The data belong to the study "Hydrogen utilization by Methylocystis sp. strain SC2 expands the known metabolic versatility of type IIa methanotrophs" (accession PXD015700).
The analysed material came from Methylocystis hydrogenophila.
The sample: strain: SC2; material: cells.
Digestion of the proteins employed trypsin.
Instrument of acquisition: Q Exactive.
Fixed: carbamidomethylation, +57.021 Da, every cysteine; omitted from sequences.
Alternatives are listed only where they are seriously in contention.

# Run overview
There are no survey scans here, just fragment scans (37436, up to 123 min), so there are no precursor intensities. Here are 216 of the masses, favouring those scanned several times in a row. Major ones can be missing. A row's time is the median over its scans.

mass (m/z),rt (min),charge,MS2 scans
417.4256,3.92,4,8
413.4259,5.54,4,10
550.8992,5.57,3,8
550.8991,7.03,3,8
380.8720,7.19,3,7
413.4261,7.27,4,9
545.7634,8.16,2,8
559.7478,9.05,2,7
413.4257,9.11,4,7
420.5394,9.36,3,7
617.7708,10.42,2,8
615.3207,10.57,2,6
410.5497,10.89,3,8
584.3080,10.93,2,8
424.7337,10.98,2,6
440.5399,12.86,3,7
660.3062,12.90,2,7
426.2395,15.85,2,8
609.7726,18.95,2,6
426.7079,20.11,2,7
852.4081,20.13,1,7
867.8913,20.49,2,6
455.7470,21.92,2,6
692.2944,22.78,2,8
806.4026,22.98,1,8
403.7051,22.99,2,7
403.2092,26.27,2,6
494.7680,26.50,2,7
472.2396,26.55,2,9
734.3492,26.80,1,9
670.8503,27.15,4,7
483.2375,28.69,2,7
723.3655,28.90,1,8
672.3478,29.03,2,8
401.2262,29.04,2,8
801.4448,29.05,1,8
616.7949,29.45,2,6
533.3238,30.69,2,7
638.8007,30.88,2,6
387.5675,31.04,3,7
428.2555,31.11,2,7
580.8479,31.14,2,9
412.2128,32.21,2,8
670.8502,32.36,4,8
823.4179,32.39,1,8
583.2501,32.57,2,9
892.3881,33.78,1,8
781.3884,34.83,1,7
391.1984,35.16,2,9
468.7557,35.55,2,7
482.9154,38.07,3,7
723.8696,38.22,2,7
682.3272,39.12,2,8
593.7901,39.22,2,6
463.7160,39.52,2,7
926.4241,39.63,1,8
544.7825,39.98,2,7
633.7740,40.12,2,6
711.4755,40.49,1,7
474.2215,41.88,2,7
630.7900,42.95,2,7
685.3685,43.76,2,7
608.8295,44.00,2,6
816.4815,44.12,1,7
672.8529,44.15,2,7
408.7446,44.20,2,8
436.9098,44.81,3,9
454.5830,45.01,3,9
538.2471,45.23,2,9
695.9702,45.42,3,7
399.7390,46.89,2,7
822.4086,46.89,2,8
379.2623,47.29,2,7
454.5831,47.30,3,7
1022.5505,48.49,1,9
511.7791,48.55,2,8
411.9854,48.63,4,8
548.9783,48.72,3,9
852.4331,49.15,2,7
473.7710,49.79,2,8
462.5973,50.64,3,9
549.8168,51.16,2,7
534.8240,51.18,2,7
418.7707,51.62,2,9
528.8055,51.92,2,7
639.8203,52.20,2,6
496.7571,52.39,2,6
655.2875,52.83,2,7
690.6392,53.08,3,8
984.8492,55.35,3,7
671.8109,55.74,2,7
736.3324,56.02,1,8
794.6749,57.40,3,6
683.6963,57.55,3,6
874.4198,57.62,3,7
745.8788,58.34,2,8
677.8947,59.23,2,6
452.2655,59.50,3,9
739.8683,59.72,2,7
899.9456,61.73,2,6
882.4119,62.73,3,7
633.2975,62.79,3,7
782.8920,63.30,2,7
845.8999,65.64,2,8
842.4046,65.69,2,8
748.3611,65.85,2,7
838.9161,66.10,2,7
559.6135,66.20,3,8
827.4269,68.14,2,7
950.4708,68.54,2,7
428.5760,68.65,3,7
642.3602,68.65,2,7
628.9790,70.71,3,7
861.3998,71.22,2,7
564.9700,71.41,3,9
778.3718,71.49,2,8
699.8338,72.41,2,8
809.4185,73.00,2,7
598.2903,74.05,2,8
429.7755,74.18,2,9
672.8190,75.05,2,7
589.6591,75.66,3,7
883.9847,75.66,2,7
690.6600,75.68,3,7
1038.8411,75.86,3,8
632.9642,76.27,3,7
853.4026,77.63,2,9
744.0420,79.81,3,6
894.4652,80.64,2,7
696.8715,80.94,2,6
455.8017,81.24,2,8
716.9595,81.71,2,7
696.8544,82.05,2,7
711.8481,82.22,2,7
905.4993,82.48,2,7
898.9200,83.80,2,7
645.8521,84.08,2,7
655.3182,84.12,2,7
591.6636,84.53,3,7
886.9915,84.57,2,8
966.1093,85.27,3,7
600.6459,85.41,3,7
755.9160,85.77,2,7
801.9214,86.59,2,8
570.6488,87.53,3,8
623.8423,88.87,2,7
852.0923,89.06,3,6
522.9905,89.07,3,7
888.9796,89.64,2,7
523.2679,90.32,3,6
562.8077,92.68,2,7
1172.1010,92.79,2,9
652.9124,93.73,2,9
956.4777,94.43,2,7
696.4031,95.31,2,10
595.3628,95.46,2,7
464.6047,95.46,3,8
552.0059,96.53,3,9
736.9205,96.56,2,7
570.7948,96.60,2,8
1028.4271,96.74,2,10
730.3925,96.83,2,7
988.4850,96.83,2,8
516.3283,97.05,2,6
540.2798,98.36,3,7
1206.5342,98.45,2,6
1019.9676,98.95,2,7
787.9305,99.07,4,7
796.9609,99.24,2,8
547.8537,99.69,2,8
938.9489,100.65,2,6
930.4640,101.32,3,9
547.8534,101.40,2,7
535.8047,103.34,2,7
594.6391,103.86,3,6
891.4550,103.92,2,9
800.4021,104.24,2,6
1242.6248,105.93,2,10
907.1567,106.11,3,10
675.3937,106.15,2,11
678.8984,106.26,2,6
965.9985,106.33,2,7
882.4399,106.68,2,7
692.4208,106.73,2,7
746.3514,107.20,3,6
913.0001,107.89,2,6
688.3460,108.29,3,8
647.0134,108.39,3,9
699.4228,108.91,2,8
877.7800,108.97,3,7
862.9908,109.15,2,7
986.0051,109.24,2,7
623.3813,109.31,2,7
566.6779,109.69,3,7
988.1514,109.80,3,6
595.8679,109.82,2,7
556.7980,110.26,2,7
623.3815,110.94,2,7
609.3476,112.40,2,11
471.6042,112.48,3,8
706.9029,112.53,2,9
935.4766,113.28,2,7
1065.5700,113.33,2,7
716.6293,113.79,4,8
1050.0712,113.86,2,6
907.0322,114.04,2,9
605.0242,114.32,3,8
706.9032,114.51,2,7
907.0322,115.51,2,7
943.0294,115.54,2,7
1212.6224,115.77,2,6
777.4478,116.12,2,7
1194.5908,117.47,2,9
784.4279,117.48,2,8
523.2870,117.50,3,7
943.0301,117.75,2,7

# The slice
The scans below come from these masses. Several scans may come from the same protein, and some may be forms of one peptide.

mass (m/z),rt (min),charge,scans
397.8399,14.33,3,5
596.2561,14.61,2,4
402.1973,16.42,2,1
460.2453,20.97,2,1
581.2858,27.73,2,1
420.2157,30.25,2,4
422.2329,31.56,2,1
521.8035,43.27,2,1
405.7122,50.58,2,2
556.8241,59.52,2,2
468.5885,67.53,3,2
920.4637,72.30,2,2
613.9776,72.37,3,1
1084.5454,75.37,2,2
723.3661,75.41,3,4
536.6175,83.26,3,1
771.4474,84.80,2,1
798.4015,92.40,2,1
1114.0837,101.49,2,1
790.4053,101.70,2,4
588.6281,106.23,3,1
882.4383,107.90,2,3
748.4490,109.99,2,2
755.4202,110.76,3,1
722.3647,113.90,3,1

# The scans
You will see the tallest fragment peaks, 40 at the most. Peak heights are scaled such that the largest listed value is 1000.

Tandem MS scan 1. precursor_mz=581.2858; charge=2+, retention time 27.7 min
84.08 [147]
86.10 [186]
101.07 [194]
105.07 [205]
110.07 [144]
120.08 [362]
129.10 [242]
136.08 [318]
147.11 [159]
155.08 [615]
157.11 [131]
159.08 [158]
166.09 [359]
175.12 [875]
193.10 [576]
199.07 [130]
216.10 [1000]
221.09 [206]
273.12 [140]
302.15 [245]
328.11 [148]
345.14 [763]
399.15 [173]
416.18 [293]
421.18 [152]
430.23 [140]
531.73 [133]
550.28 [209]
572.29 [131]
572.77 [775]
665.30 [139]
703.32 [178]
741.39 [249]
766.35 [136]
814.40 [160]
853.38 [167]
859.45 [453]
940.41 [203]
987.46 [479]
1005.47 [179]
Peptide matches:
#1 RAEALAEMDR, 90%
From: TolC family protein (EHO51_19025, A0A3G8MAL5, Methylocystis rosea)
Peak labels:
y_1: 175.12
p-NH3++: 572.77
b_9: 987.46
b_7: 741.39
L/I immonium: 86.10
y_9: 1005.47
y_3: 421.18
y_2-NH3: 273.12
y_1-H2O: 157.11
p-H2O++: 572.29

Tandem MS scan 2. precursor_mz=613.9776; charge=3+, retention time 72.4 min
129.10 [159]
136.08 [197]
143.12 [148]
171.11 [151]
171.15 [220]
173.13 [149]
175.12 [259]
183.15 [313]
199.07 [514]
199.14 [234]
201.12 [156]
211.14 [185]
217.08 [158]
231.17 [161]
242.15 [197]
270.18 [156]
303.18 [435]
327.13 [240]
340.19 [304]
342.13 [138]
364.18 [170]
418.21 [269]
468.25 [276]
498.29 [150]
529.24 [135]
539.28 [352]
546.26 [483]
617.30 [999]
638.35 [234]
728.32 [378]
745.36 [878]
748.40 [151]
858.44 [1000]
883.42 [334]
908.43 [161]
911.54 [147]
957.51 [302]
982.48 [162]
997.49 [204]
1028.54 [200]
Peptide matches:
#1 DTQPLEQAVLQAQDAGR, 99%
From: PTS sugar transporter subunit IIA (EHO51_12715, A0A3G8M6B0, Methylocystis rosea)
Peak labels:
y_8: 858.44
y_6: 617.30
y_7: 745.36
b_2-H2O: 199.07
y_5: 546.26
y_3: 303.18
internal PLEQA: 539.28
b_8: 883.42
internal PL-CO: 183.15
internal PLE: 340.19
y_9: 957.51
internal QPLE: 468.25
y_4: 418.21
y_1: 175.12
b_3-H2O: 327.13
internal PLEQAV: 638.35
y_10: 1028.54
internal LQ: 242.15
internal PL: 211.14
y_7-H2O++: 364.18
b_9: 982.48
b_2: 217.08
y_14++: 748.40
internal AV: 171.11
internal AV-CO: 143.12
y_5-NH3: 529.24

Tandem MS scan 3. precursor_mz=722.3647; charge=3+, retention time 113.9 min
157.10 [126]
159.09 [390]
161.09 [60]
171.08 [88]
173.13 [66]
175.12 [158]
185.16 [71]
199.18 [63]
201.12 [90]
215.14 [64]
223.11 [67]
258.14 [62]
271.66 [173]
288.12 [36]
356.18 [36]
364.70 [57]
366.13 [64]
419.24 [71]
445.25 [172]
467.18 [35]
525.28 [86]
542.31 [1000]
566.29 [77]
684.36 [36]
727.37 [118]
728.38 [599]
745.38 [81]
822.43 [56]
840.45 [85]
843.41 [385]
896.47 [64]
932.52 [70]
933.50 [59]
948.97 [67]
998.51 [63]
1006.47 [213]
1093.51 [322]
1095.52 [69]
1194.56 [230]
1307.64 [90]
Peptide matches:
#1 GVTSEALSLLTSYDWPGNVR, 99%
From: DNA-binding transcriptional regulator NtrC (EHO51_00945, A0A3G8M3C9, Methylocystis rosea)
Peak labels:
y_5: 542.31
y_6: 728.38
W immonium: 159.09
y_7: 843.41
y_9: 1093.51
y_10: 1194.56
y_8: 1006.47
y_5++: 271.66
y_4: 445.25
y_1: 175.12
b_2: 157.10
b_8-H2O: 727.37
internal VT: 201.12
y_11: 1307.64
y_5-NH3: 525.28
b_9-H2O: 840.45
b_8: 745.38
internal VT-CO: 173.13
internal SYD: 366.13
internal LT: 215.14
b_3: 258.14
y_6++: 364.70
internal SEA: 288.12
y_6-NH3++: 356.18
internal TSYD: 467.18

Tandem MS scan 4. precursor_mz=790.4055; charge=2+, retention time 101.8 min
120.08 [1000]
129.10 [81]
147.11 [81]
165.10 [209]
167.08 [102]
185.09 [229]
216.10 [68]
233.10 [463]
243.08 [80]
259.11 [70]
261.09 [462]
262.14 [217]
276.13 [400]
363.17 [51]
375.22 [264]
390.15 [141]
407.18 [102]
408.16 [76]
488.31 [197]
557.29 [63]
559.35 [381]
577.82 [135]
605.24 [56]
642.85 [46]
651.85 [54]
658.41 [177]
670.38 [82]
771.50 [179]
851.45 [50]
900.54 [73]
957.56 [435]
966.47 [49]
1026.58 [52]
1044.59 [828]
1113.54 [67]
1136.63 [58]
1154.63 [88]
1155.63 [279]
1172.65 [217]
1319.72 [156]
Peptide matches:
#1 EMFQSGELVALLDK, 99%
From: Glutaredoxin (grxD, A0ABX6EJC5, Methylocystis rosea)
Peak labels:
F immonium: 120.08
y_10: 1044.59
a_2: 233.10
b_2: 261.09
y_9: 957.56
internal FQ: 276.13
y_5: 559.35
y_11-NH3: 1155.63
y_3: 375.22
y_2: 262.14
y_11: 1172.65
y_4: 488.31
y_7: 771.50
y_6: 658.41
y_12: 1319.72
b_3-H2O: 390.15
y_11-H2O++: 577.82
internal MFQ: 407.18
y_11-H2O: 1154.63
y_1-H2O: 129.10
y_1: 147.11
b_2-H2O: 243.08
b_3: 408.16
y_8: 900.54
internal QS: 216.10
b_5-H2O: 605.24
y_12-NH3++: 651.85
y_10-H2O: 1026.58
internal FQS: 363.17

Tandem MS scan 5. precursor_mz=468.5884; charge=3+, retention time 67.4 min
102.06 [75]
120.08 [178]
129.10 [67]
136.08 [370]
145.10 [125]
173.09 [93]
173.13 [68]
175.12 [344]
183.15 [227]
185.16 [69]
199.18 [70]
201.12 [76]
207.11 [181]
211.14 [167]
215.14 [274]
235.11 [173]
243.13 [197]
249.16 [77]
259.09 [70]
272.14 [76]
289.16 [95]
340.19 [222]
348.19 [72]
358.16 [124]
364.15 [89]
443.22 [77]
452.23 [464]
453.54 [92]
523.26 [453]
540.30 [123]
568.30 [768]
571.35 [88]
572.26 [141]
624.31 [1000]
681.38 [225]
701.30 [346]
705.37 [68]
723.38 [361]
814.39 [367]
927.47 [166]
Peptide matches:
#1 PIEEVIVTAYNR, 99%
From: Superoxide dismutase (EHO51_08555, A0A3G8M5B5, Methylocystis rosea)
Peak labels:
y_5: 624.31
b_5: 568.30
y_3: 452.23
y_4: 523.26
Y immonium: 136.08
y_6: 723.38
y_1: 175.12
internal IE-CO: 215.14
a_2: 183.15
b_6: 681.38
b_3: 340.19
internal IE: 243.13
internal AY-CO: 207.11
internal AY: 235.11
b_2: 211.14
internal TA-CO: 145.10
internal EEV: 358.16
a_5: 540.30
y_2: 289.16
internal TA: 173.09
internal VT: 201.12
y_2-NH3: 272.14
E immonium: 102.06
internal EE: 259.09
y_6-H2O: 705.37
internal VT-CO: 173.13

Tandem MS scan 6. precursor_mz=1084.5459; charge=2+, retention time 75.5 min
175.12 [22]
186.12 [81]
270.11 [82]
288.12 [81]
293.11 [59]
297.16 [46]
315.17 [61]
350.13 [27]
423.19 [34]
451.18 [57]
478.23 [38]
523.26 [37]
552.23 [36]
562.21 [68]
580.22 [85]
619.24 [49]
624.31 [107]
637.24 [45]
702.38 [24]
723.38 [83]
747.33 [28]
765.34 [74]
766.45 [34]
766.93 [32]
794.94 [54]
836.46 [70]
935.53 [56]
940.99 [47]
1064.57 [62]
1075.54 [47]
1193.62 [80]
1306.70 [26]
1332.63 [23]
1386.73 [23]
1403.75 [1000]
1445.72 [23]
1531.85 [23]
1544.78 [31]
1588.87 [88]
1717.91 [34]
Against scan 5, the neutral mass is about 764.33 Da heavier. The peaks in common include scan 5's y_1, y_4, y_5 and y_6. Moved by the same mass: that scan's b_5 to 1332.63 (b_12 here), b_6 to 1445.72 (b_13 here).
Peptide matches:
#1 GTEYEGKPIEEVIVTAYNR, 99%
From: Superoxide dismutase (EHO51_08555, A0A3G8M5B5, Methylocystis rosea)
Peak labels:
y_12: 1403.75
y_5: 624.31
y_14: 1588.87
b_5: 580.22
y_6: 723.38
b_3-H2O: 270.11
b_3: 288.12
internal GK: 186.12
y_10: 1193.62
b_7: 765.34
y_7: 836.46
b_5-H2O: 562.21
y_9: 1064.57
internal EGK: 315.17
internal EY: 293.11
b_4: 451.18
y_8: 935.53
y_14++: 794.94
b_6-H2O: 619.24
p-H2O++: 1075.54
y_16++: 940.99
internal EGK-H2O: 297.16
b_6: 637.24
internal YEGK: 478.23
y_4: 523.26
a_5: 552.23
a_4: 423.19
y_15: 1717.91
b_14: 1544.78
b_7-H2O: 747.33
internal YEG: 350.13
y_11: 1306.70
y_12++: 702.38
y_13: 1531.85
y_12-NH3: 1386.73
b_13: 1445.72
b_12: 1332.63
y_1: 175.12

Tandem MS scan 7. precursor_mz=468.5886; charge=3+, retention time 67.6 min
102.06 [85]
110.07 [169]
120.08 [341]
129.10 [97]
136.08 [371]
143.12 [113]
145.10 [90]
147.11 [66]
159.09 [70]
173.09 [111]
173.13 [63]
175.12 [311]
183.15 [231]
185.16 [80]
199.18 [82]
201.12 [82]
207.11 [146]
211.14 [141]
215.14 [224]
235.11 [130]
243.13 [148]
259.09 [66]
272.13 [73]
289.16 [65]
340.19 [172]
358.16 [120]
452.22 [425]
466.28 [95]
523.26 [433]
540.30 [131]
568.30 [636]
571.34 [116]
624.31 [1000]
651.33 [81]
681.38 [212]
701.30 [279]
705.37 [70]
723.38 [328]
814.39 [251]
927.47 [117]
The same precursor as scan 5 and at about the same time. Shared peaks include scan 5's b_5, b_6, y_1, y_2, y_3, y_4, y_5 and y_6.
Peptide matches:
#1 PIEEVIVTAYNR, 99%
From: Superoxide dismutase (EHO51_08555, A0A3G8M5B5, Methylocystis rosea)
Peak labels:
y_5: 624.31
b_5: 568.30
y_4: 523.26
y_3: 452.22
Y immonium: 136.08
y_6: 723.38
y_1: 175.12
a_2: 183.15
internal IE-CO: 215.14
b_6: 681.38
b_3: 340.19
internal IE: 243.13
internal AY-CO: 207.11
b_2: 211.14
a_5: 540.30
internal AY: 235.11
internal EEV: 358.16
internal TA: 173.09
internal TA-CO: 145.10
E immonium: 102.06
internal VT: 201.12
y_2-NH3: 272.13
y_6-H2O: 705.37
internal EE: 259.09
y_2: 289.16
internal VT-CO: 173.13

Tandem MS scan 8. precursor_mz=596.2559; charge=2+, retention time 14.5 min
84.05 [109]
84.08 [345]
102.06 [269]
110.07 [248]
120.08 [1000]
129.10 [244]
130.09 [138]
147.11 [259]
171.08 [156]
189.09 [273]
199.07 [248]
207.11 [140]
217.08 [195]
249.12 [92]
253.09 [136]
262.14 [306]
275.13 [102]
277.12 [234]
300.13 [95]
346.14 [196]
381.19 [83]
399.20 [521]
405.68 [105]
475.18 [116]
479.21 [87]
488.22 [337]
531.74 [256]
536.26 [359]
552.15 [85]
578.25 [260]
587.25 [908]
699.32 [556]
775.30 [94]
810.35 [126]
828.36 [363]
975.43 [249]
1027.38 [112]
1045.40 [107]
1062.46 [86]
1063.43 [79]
Peptide matches:
#1 ESFEYHHDK, 99%
From: Superoxide dismutase (EHO51_08555, A0A3G8M5B5, Methylocystis rosea)
Peak labels:
F immonium: 120.08
p-H2O++: 587.25
y_5: 699.32
y_3: 399.20
y_6: 828.36
y_4: 536.26
K-NH3 immonium: 84.08
y_7++: 488.22
y_2: 262.14
a_2: 189.09
a_1: 102.06
y_1: 147.11
y_8++: 531.74
y_7: 975.43
b_2-H2O: 199.07
H immonium: 110.07
y_1-H2O: 129.10
internal FE: 277.12
b_3-H2O: 346.14
b_2: 217.08
y_1-NH3: 130.09
internal HD: 253.09
y_6-H2O: 810.35
b_4-H2O: 475.18
E-H2O immonium: 84.05
b_8: 1045.40
y_6-H2O++: 405.68
internal HH: 275.13
b_6-H2O: 775.30
internal FE-CO: 249.12
y_7-H2O++: 479.21
y_8: 1062.46
y_3-H2O: 381.19

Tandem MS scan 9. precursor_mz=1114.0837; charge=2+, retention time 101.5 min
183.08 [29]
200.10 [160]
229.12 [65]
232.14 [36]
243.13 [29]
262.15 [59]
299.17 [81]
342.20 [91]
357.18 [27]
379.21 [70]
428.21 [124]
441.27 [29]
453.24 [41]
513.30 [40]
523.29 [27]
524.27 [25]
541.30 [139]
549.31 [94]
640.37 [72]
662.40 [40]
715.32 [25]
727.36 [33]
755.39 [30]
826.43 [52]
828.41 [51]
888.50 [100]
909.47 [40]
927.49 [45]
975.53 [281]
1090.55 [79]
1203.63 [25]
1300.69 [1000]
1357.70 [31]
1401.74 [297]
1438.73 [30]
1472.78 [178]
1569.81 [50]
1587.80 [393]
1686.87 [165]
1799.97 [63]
Peptide matches:
#1 AQVELVDATPIDSPDIGIFAR, 99%
From: TolC family protein (EHO51_19025, A0A3G8MAL5, Methylocystis rosea)
Peak labels:
y_12: 1300.69
y_15: 1587.80
y_13: 1401.74
y_9: 975.53
y_14: 1472.78
y_16: 1686.87
b_2: 200.10
b_5: 541.30
b_4: 428.21
y_8: 888.50
internal VEL: 342.20
b_3: 299.17
y_10: 1090.55
b_6: 640.37
internal VE: 229.12
y_17: 1799.97
b_8: 826.43
y_15-H2O: 1569.81
b_9: 927.49
b_9-H2O: 909.47
a_5: 513.30
b_7: 755.39
b_2-NH3: 183.08
internal EL: 243.13
internal VELV: 441.27
b_5-H2O: 523.29
internal QVE: 357.18
y_11: 1203.63
b_5-NH3: 524.27

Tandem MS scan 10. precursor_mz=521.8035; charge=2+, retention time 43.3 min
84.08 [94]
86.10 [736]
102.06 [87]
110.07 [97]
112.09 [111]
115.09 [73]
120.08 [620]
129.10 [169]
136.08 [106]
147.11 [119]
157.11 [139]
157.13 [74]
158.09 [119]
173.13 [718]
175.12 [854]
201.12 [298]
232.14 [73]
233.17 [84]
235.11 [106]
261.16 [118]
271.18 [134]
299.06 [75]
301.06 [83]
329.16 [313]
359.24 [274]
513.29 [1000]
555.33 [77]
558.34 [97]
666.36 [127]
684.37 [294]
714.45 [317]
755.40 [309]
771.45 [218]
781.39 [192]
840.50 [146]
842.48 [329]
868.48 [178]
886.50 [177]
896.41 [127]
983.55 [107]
Peptide matches:
#1 RGDIIEAIR, 99%
From: PTS sugar transporter subunit IIA (EHO51_12715, A0A3G8M6B0, Methylocystis rosea)
Peak labels:
p-NH3++: 513.29
y_1: 175.12
L/I immonium: 86.10
y_6: 714.45
b_3: 329.16
b_7: 755.40
b_6: 684.37
y_3: 359.24
b_8: 868.48
y_8: 886.50
a_8: 840.50
y_1-H2O: 157.11
y_2-NH3: 271.18
b_6-H2O: 666.36
y_1-NH3: 158.09
R-NH3 immonium: 112.09
E immonium: 102.06
b_5: 555.33

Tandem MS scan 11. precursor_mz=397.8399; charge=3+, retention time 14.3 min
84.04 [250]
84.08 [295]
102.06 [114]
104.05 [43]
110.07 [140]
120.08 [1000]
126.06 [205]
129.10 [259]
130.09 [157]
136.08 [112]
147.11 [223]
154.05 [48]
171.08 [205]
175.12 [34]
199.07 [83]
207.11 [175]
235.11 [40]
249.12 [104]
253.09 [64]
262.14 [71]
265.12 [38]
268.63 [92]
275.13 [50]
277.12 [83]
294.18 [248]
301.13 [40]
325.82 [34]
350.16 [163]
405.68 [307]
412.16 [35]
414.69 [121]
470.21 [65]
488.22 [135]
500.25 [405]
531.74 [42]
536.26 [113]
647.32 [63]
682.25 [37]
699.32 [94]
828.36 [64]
Same neutral mass as scan 8, in a different charge state and at about the same time. The peaks in common include that scan's y_1, y_2, y_4, y_5, y_6, y_7++ and y_8++.
Peptide matches:
#1 ESFEYHHDK, 99%
From: Superoxide dismutase (EHO51_08555, A0A3G8M5B5, Methylocystis rosea)
Peak labels:
F immonium: 120.08
y_6-H2O++: 405.68
K-NH3 immonium: 84.08
y_1-H2O: 129.10
E-H2O immonium: 84.04
y_1: 147.11
internal SF-CO: 207.11
y_5++: 350.16
y_1-NH3: 130.09
H immonium: 110.07
y_7++: 488.22
y_6++: 414.69
a_1: 102.06
y_4: 536.26
Y immonium: 136.08
internal FE-CO: 249.12
y_5: 699.32
y_4++: 268.63
internal FE: 277.12
b_2-H2O: 199.07
y_2: 262.14
y_6: 828.36
internal HD: 253.09
internal HH: 275.13
y_8++: 531.74
internal SF: 235.11
internal YH: 301.13
y_7+++: 325.82

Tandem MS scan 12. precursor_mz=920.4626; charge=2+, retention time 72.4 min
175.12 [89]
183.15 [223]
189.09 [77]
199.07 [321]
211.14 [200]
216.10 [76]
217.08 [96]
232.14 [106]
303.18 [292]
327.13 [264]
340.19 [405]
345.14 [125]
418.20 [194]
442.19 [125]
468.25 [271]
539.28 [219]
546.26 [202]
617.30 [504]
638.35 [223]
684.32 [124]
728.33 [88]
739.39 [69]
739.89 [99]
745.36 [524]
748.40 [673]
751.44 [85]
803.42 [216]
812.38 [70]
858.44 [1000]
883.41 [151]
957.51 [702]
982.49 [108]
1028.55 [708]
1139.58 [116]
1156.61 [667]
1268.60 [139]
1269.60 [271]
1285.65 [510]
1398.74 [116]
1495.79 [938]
Same neutral mass as scan 2, in a different charge state and at about the same time. The peaks in common include scan 2's y_4, y_5, y_6, y_7, y_8, y_9, y_10 and y_14++.
Peptide matches:
#1 DTQPLEQAVLQAQDAGR, 99%
From: PTS sugar transporter subunit IIA (EHO51_12715, A0A3G8M6B0, Methylocystis rosea)
Peak labels:
y_8: 858.44
y_14: 1495.79
y_10: 1028.55
y_9: 957.51
y_14++: 748.40
y_11: 1156.61
y_7: 745.36
y_12: 1285.65
y_6: 617.30
internal PLE: 340.19
b_2-H2O: 199.07
y_3: 303.18
internal QPLE: 468.25
b_3-H2O: 327.13
internal PL-CO: 183.15
internal PLEQAV: 638.35
internal PLEQA: 539.28
y_15-H2O++: 803.42
y_5: 546.26
internal PL: 211.14
y_4: 418.20
b_8: 883.41
b_3: 345.14
b_4: 442.19
b_6: 684.32
y_13: 1398.74
y_11-NH3: 1139.58
b_9: 982.49
y_2: 232.14
y_14-NH3++: 739.89
b_2: 217.08
y_1: 175.12
y_7-NH3: 728.33
a_2: 189.09
b_7: 812.38
y_14-H2O++: 739.39

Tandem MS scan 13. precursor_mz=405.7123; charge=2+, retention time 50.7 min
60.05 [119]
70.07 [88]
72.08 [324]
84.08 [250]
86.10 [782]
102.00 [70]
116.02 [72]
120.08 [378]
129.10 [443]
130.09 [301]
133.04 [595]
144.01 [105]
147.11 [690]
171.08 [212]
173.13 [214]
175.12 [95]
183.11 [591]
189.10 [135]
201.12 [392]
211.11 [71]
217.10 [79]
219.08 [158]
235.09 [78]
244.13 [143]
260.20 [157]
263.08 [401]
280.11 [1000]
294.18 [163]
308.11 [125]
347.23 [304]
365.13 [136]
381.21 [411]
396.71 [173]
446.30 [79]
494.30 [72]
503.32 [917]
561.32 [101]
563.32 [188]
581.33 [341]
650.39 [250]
Peptide matches:
#1 CFGVSLK, 99%
From: DUF2282 domain-containing protein (EHO51_05580, A0A3G8M536, Methylocystis rosea)
Peak labels:
a_2: 280.11
y_5: 503.32
L/I immonium: 86.10
y_1: 147.11
a_1: 133.04
internal SL-H2O: 183.11
y_1-H2O: 129.10
internal SL: 201.12
F immonium: 120.08
V immonium: 72.08
y_3: 347.23
y_1-NH3: 130.09
K-NH3 immonium: 84.08
y_6: 650.39
internal SL-CO: 173.13
p-H2O++: 396.71
y_2: 260.20
internal GVS: 244.13
b_3: 365.13
b_2: 308.11
S immonium: 60.05
y_4: 446.30

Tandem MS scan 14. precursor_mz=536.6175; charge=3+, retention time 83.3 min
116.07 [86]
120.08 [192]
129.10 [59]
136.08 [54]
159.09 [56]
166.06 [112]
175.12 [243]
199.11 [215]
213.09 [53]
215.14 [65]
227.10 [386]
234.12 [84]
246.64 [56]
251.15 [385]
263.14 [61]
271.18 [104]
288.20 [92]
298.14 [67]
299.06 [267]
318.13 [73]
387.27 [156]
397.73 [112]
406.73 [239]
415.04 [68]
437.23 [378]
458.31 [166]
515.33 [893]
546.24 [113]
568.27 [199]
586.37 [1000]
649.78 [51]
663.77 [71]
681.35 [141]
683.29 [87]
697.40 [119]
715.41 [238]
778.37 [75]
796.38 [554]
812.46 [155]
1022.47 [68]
Peptide matches: none found

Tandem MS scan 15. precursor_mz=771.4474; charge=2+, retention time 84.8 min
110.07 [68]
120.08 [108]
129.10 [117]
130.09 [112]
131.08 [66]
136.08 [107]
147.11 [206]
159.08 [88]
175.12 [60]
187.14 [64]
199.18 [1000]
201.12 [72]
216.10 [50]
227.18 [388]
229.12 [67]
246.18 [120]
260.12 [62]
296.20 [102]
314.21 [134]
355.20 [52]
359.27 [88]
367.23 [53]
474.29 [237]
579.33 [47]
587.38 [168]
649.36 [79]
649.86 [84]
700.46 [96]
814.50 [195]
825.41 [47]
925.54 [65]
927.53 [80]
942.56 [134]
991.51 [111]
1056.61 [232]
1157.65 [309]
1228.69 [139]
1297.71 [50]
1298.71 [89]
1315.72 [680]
Peptide matches:
#1 LISATNQNLIDLVK, 99%
From: DNA-binding transcriptional regulator NtrC (EHO51_00945, A0A3G8M3C9, Methylocystis rosea)
Peak labels:
a_2: 199.18
y_12: 1315.72
b_2: 227.18
y_10: 1157.65
y_4: 474.29
y_9: 1056.61
y_1: 147.11
y_7: 814.50
y_5: 587.38
y_11: 1228.69
y_8: 942.56
b_3: 314.21
y_2: 246.18
y_1-H2O: 129.10
y_1-NH3: 130.09
b_3-H2O: 296.20
y_6: 700.46
internal SA: 159.08
y_3: 359.27
y_12-NH3++: 649.86
y_12-H2O++: 649.36
internal IS: 201.12
internal ID: 229.12
internal SA-CO: 131.08
y_8-NH3: 925.54
internal SAT: 260.12
b_4-H2O: 367.23
internal TN: 216.10
y_12-H2O: 1297.71
y_10++: 579.33
b_8-NH3: 825.41

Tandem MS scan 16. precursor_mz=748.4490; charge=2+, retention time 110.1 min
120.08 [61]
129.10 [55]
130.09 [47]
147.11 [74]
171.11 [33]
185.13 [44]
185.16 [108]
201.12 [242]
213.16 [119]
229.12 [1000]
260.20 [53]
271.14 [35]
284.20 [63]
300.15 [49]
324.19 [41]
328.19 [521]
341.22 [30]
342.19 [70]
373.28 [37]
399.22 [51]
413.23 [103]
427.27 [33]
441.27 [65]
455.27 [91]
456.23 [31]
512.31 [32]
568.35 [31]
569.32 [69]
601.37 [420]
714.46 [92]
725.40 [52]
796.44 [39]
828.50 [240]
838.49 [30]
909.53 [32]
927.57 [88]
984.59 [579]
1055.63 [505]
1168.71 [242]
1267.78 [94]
Peptide matches:
#1 VEVLAGVNLPMLIK, 99%
From: PTS sugar transporter subunit IIA (EHO51_12715, A0A3G8M6B0, Methylocystis rosea)
Peak labels:
b_2: 229.12
y_9: 984.59
b_3: 328.19
y_10: 1055.63
y_5: 601.37
a_2: 201.12
y_11: 1168.71
y_7: 828.50
internal VL: 213.16
internal VL-CO: 185.16
y_12: 1267.78
y_6: 714.46
internal LPML: 455.27
y_8: 927.57
y_1: 147.11
internal LPM: 342.19
b_4: 441.27
internal VLA: 284.20
y_1-H2O: 129.10
y_2: 260.20
y_1-NH3: 130.09
internal LA: 185.13
y_3: 373.28
internal GVN: 271.14
b_5: 512.31
internal VLAG: 341.22

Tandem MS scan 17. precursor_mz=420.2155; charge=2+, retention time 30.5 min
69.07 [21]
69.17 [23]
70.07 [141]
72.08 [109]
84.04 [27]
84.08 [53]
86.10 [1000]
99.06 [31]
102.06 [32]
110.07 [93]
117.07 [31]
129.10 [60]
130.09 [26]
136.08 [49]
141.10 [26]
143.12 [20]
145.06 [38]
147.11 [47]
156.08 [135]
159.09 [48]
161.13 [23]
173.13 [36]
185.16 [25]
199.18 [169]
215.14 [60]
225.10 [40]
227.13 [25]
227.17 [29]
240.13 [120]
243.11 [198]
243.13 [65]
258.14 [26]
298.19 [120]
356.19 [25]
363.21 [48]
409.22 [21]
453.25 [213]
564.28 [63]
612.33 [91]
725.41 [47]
Peptide matches:
#1 GSLEPISH, 99%
From: DUF2282 domain-containing protein (EHO51_05580, A0A3G8M536, Methylocystis rosea)
Peak labels:
L/I immonium: 86.10
y_4: 453.25
y_2: 243.11
P immonium: 70.07
y_1: 156.08
b_3-H2O: 240.13
H immonium: 110.07
internal LE: 243.13
y_5-H2O: 564.28
internal LE-CO: 215.14
y_2-H2O: 225.10
b_2: 145.06
E immonium: 102.06
a_2: 117.07
E-H2O immonium: 84.04
b_3: 258.14
y_4++: 227.13
y_3: 356.19

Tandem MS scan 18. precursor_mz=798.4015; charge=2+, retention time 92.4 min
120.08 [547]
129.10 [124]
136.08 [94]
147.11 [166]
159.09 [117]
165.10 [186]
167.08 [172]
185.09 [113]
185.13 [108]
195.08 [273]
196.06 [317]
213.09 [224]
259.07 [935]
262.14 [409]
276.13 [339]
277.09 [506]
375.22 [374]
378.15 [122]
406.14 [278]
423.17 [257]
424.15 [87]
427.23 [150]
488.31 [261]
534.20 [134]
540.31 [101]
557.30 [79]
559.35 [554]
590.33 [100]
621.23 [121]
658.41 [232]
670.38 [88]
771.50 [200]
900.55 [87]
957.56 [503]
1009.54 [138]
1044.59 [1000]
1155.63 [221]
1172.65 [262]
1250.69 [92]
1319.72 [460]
Against scan 4, the neutral mass is about 15.99 Da heavier. Shared peaks include scan 4's y_5, y_6, y_7, y_8, y_9, y_10, y_11 and y_12. Moved by the same mass: that scan's b_2 to 277.09, b_3 to 424.15.
Peptide matches:
#1 EM(+15.99)FQSGELVALLDK, 99%
From: Glutaredoxin (grxD, A0ABX6EJC5, Methylocystis rosea)
Peak labels:
y_10: 1044.59
b_2-H2O: 259.07
y_5: 559.35
F immonium: 120.08
b_2: 277.09
y_9: 957.56
y_12: 1319.72
y_2: 262.14
y_3: 375.22
internal FQ: 276.13
b_3-H2O: 406.14
y_11: 1172.65
y_4: 488.31
internal M(+15.99)FQ: 423.17
y_6: 658.41
b_2-CH4SO: 213.09
y_11-NH3: 1155.63
y_7: 771.50
y_1: 147.11
b_4-H2O: 534.20
y_1-H2O: 129.10
b_5-H2O: 621.23
internal AL: 185.13
b_3: 424.15
y_8: 900.55

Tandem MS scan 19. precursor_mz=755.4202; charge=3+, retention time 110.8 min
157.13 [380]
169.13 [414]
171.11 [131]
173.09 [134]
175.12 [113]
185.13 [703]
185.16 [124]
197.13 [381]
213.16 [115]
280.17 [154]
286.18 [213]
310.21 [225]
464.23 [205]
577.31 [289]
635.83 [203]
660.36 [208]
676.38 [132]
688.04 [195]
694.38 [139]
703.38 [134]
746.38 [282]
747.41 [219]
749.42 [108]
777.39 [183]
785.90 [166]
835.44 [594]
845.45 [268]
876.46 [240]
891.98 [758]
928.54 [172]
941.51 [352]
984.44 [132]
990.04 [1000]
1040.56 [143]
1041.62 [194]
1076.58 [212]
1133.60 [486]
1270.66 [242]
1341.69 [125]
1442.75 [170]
Peptide matches:
#1 LATPVIVQTAHGSIEAVISAMR, 99%
From: DNA-binding transcriptional regulator NtrC (EHO51_00945, A0A3G8M3C9, Methylocystis rosea)
Peak labels:
y_19++: 990.04
y_17++: 891.98
b_2: 185.13
y_16++: 835.44
y_11: 1133.60
internal PV-CO: 169.13
internal PV: 197.13
a_2: 157.13
y_18++: 941.51
y_5: 577.31
y_12: 1270.66
y_8: 876.46
internal PVI: 310.21
y_7: 747.41
b_3: 286.18
y_10: 1076.58
y_19+++: 660.36
y_4: 464.23
y_12++: 635.83
y_15-NH3++: 777.39
y_14: 1442.75
y_15++: 785.90
y_20++: 1040.56
internal AT: 173.09
y_6: 676.38
internal AV: 171.11
y_13: 1341.69
internal VI-CO: 185.16
internal VI: 213.16
y_1: 175.12
p-H2O+++: 749.42

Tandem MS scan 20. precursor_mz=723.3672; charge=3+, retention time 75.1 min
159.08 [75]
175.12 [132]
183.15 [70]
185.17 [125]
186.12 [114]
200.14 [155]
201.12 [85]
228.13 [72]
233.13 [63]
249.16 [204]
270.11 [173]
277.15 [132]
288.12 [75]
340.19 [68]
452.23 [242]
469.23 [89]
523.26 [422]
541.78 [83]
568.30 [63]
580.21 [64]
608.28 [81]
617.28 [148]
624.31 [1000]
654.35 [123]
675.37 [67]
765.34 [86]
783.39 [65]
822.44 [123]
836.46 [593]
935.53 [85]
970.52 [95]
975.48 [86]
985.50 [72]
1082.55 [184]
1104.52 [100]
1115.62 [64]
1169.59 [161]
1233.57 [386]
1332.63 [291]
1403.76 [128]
The same neutral mass as scan 6, in a different charge state and at about the same time. Shared peaks include that scan's b_7, b_12, y_1, y_4, y_5, y_7, y_8 and y_12.
Peptide matches:
#1 GTEYEGKPIEEVIVTAYNR, 99%
From: Superoxide dismutase (EHO51_08555, A0A3G8M5B5, Methylocystis rosea)
Peak labels:
y_5: 624.31
y_7: 836.46
y_4: 523.26
b_11: 1233.57
b_12: 1332.63
y_3: 452.23
b_3-H2O: 270.11
b_11++: 617.28
y_1: 175.12
y_12: 1403.76
internal GK: 186.12
b_10: 1104.52
internal PIEE: 469.23
b_7: 765.34
b_9: 975.48
internal VT: 201.12
y_8: 935.53
b_11-H2O++: 608.28
b_3: 288.12
b_2: 159.08
internal PIE: 340.19
internal PIEEV: 568.30

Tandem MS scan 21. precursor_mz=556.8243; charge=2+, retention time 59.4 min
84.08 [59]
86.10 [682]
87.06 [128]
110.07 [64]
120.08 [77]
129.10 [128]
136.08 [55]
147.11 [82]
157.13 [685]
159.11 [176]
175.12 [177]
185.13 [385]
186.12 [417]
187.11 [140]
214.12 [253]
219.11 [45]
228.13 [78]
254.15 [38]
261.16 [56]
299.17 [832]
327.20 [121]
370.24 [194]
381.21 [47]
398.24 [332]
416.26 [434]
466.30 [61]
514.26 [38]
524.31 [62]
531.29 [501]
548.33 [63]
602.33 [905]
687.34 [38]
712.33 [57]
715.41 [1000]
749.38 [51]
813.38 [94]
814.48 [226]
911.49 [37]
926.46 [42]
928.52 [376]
Peptide matches:
#1 AINVLADGAIR, 99%
From: Glutaredoxin (grxD, A0ABX6EJC5, Methylocystis rosea)
Peak labels:
y_7: 715.41
y_6: 602.33
b_3: 299.17
a_2: 157.13
L/I immonium: 86.10
y_5: 531.29
y_4: 416.26
internal NV-CO: 186.12
b_2: 185.13
y_9: 928.52
b_4: 398.24
internal NV: 214.12
y_8: 814.48
a_4: 370.24
y_1: 175.12
N immonium: 87.06
internal INV: 327.20
internal IN: 228.13
b_4-NH3: 381.21
y_5-NH3: 514.26
y_9-NH3: 911.49

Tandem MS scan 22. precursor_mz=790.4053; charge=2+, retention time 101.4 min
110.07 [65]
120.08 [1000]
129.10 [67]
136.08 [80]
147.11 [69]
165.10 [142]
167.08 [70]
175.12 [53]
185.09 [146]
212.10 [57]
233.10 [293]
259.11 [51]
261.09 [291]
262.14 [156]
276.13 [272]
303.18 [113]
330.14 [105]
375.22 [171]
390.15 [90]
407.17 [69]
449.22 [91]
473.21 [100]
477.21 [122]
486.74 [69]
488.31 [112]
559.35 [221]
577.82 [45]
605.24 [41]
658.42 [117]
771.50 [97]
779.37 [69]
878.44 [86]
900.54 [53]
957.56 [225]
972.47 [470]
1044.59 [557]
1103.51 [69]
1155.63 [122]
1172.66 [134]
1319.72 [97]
The same precursor as scan 4 and at about the same time. Shared peaks include that scan's y_5, y_6, y_7, y_8, y_9, y_10, y_11 and y_12.
Peptide matches:
#1 EMFQSGELVALLDK, 99%
From: Glutaredoxin (grxD, A0ABX6EJC5, Methylocystis rosea)
Peak labels:
F immonium: 120.08
y_10: 1044.59
a_2: 233.10
b_2: 261.09
internal FQ: 276.13
y_9: 957.56
y_5: 559.35
y_3: 375.22
y_2: 262.14
y_11: 1172.66
y_11-NH3: 1155.63
y_6: 658.42
y_4: 488.31
y_7: 771.50
y_12: 1319.72
b_3-H2O: 390.15
internal MFQ: 407.17
y_1: 147.11
y_1-H2O: 129.10
y_8: 900.54
y_11-H2O++: 577.82
b_5-H2O: 605.24

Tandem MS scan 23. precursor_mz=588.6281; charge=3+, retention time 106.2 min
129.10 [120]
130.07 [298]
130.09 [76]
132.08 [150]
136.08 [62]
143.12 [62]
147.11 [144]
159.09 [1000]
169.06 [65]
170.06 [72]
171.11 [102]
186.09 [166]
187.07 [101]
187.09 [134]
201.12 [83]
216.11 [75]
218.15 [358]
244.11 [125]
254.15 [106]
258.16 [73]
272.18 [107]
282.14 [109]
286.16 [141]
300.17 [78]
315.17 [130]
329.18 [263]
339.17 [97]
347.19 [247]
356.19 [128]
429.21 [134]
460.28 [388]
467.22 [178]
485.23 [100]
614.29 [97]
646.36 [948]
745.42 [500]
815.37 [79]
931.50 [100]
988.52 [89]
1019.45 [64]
Peptide matches:
#1 EGLGQFGSGWVWLEAK, 99%
From: Superoxide dismutase (EHO51_08555, A0A3G8M5B5, Methylocystis rosea)
Peak labels:
W immonium: 159.09
y_5: 646.36
y_6: 745.42
y_4: 460.28
y_2: 218.15
y_3-H2O: 329.18
y_3: 347.19
b_5-H2O: 467.22
internal GQ: 186.09
y_1: 147.11
internal WV: 286.16
internal WLE: 429.21
y_5-NH3++: 315.17
internal GLGQ: 356.19
internal GW: 244.11
y_1-H2O: 129.10
b_3-H2O: 282.14
internal WL-CO: 272.18
internal GL: 171.11
b_2: 187.07
b_5: 485.23
y_7: 931.50
b_4-H2O: 339.17
b_6-H2O: 614.29
y_8: 988.52
y_2-NH3: 201.12
b_9-H2O: 815.37
internal WL: 300.17
y_1-NH3: 130.09
internal GW-CO: 216.11
internal WV-CO: 258.16
b_2-H2O: 169.06
b_10: 1019.45
internal GL-CO: 143.12

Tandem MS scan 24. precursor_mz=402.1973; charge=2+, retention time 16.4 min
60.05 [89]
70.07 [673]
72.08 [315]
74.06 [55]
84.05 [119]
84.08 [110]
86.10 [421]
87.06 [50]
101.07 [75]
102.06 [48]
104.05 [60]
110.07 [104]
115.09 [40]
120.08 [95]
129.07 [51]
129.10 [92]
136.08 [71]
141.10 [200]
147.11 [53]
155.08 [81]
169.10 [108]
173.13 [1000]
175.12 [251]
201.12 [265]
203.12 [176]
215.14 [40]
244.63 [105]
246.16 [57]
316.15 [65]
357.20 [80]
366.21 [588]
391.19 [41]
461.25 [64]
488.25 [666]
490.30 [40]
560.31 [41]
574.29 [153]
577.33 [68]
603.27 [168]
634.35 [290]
Peptide matches:
#1 SLDPSER, 90%
From: TolC family protein (EHO51_19025, A0A3G8MAL5, Methylocystis rosea)
Peak labels:
a_2: 173.13
P immonium: 70.07
y_4: 488.25
L/I immonium: 86.10
b_2: 201.12
y_1: 175.12
y_5: 603.27
E-H2O immonium: 84.05
y_4++: 244.63
a_1: 60.05
b_3: 316.15
E immonium: 102.06
y_3: 391.19

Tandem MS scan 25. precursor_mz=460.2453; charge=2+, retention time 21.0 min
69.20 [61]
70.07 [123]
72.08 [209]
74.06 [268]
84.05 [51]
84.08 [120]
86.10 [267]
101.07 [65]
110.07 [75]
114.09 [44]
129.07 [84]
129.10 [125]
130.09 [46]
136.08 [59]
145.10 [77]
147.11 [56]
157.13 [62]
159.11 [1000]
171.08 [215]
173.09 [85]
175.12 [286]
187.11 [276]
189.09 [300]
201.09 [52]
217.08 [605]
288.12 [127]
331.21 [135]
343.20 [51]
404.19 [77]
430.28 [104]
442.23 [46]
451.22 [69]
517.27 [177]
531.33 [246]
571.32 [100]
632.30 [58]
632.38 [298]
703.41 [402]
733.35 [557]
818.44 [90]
Peptide matches:
#1 TDATTVGVR, 99%
From: a variant or close relative of TolC family protein (EHO51_19025, A0A3G8MAL5, Methylocystis rosea)
Peak labels:
b_2: 217.08
y_7: 703.41
a_2: 189.09
y_1: 175.12
a_1: 74.06
y_5: 531.33
V immonium: 72.08
y_3: 331.21
b_3: 288.12
y_4: 430.28
y_8: 818.44
internal AT: 173.09
internal AT-CO: 145.10
y_7-H2O++: 343.20

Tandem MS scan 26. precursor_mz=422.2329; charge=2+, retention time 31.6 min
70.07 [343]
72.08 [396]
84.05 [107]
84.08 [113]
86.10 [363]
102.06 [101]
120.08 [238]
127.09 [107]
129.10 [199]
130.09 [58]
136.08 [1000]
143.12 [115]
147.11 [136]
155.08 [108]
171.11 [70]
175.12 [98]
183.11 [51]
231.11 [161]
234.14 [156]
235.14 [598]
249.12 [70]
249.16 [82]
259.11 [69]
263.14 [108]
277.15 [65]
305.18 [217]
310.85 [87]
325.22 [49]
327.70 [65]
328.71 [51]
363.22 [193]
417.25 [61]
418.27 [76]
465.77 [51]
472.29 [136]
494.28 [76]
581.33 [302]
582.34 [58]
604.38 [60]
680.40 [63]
Peptide matches:
#1 YVYIASK, 99%
From: PTS sugar transporter subunit IIA (EHO51_12715, A0A3G8M6B0, Methylocystis rosea)
Peak labels:
Y immonium: 136.08
a_2: 235.14
V immonium: 72.08
L/I immonium: 86.10
y_5: 581.33
y_3: 305.18
y_1-H2O: 129.10
y_2: 234.14
y_1: 147.11
K-NH3 immonium: 84.08
b_2: 263.14
internal YI-CO: 249.16
y_4: 418.27
internal YI: 277.15
y_6: 680.40
y_1-NH3: 130.09

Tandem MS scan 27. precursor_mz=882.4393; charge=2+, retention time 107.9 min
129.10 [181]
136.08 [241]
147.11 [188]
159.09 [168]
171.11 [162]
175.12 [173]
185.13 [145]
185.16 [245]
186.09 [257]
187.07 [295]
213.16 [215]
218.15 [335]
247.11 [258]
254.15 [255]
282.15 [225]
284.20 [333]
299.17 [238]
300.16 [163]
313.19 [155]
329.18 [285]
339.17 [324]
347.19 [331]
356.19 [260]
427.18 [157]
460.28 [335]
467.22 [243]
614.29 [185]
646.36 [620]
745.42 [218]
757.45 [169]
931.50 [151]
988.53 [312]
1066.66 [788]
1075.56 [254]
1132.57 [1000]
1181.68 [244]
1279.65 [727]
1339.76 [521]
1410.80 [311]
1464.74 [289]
Same neutral mass as scan 23, at another charge, but 2 min later. Shared peaks include that scan's y_1, y_2, y_3, y_4, y_5, y_6, y_7 and y_8.
Peptide matches:
#1 EGLGQFGSGWVWLEAK, 99%
From: Superoxide dismutase (EHO51_08555, A0A3G8M5B5, Methylocystis rosea)
Peak labels:
y_10: 1132.57
y_11: 1279.65
y_5: 646.36
y_2: 218.15
y_4: 460.28
y_3: 347.19
b_4-H2O: 339.17
y_8: 988.53
b_2: 187.07
y_13: 1464.74
y_3-H2O: 329.18
internal GLGQ: 356.19
internal GQ: 186.09
y_9: 1075.56
b_5-H2O: 467.22
internal LGQ: 299.17
b_3-H2O: 282.15
y_6: 745.42
y_1: 147.11
b_6-H2O: 614.29
y_1-H2O: 129.10
W immonium: 159.09
b_3: 300.16
internal GL: 171.11
y_7: 931.50

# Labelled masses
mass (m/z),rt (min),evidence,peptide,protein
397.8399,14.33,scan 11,ESFEYHHDK,Superoxide dismutase (A0A3G8M5B5)
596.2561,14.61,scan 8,ESFEYHHDK,Superoxide dismutase (A0A3G8M5B5)
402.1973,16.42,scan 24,SLDPSER,TolC family protein (A0A3G8MAL5)
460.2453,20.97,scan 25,TDATTVGVR,a variant or close relative of TolC family protein (A0A3G8MAL5)
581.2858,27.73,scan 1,RAEALAEMDR,TolC family protein (A0A3G8MAL5)
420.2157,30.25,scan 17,GSLEPISH,DUF2282 domain-containing protein (A0A3G8M536)
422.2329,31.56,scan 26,YVYIASK,PTS sugar transporter subunit IIA (A0A3G8M6B0)
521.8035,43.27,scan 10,RGDIIEAIR,PTS sugar transporter subunit IIA (A0A3G8M6B0)
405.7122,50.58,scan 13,CFGVSLK,DUF2282 domain-containing protein (A0A3G8M536)
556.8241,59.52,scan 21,AINVLADGAIR,grxD
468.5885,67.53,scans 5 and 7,PIEEVIVTAYNR,Superoxide dismutase (A0A3G8M5B5)
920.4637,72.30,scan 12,DTQPLEQAVLQAQDAGR,PTS sugar transporter subunit IIA (A0A3G8M6B0)
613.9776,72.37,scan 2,DTQPLEQAVLQAQDAGR,PTS sugar transporter subunit IIA (A0A3G8M6B0)
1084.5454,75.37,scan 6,GTEYEGKPIEEVIVTAYNR,Superoxide dismutase (A0A3G8M5B5)
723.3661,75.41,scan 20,GTEYEGKPIEEVIVTAYNR,Superoxide dismutase (A0A3G8M5B5)
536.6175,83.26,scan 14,not assigned,-
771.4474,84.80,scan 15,LISATNQNLIDLVK,DNA-binding transcriptional regulator NtrC (A0A3G8M3C9)
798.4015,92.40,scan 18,EM(+15.99)FQSGELVALLDK,grxD
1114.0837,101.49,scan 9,AQVELVDATPIDSPDIGIFAR,TolC family protein (A0A3G8MAL5)
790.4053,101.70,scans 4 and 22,EMFQSGELVALLDK,grxD
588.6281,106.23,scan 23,EGLGQFGSGWVWLEAK,Superoxide dismutase (A0A3G8M5B5)
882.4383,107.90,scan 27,EGLGQFGSGWVWLEAK,Superoxide dismutase (A0A3G8M5B5)
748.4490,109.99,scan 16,VEVLAGVNLPMLIK,PTS sugar transporter subunit IIA (A0A3G8M6B0)
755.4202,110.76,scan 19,LATPVIVQTAHGSIEAVISAMR,DNA-binding transcriptional regulator NtrC (A0A3G8M3C9)
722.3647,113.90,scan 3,GVTSEALSLLTSYDWPGNVR,DNA-binding transcriptional regulator NtrC (A0A3G8M3C9)

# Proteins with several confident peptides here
- Scans 1, 9, 24 and 25: 4 peptides of TolC family protein (EHO51_19025, A0A3G8MAL5, Methylocystis rosea) or of its close relatives.
- Scans 2, 10, 12, 16 and 26: 4 peptides of PTS sugar transporter subunit IIA (EHO51_12715, A0A3G8M6B0, Methylocystis rosea). These scans cover residues 45-53, 85-98, 104-120 and 122-128 of its 133 residues.
- Scans 3, 15 and 19: 3 peptides of DNA-binding transcriptional regulator NtrC (EHO51_00945, A0A3G8M3C9, Methylocystis rosea). These scans cover residues 76-97, 282-295 and 345-364 of its 500 residues.
- Scans 4, 18, 21 and 22: 2 peptides of Glutaredoxin (grxD, A0ABX6EJC5, Methylocystis rosea). These scans cover residues 50-60 and 90-103 of its 114 residues.
- Scans 5, 6, 7, 8, 11, 20, 23 and 27: 4 peptides of Superoxide dismutase (EHO51_08555, A0A3G8M5B5, Methylocystis rosea). These scans cover residues 22-30, 45-63 and 117-132 of its 197 residues.
- Scans 13 and 17: 2 peptides of DUF2282 domain-containing protein (EHO51_05580, A0A3G8M536, Methylocystis rosea). These scans cover residues 35-41 and 85-92 of its 92 residues.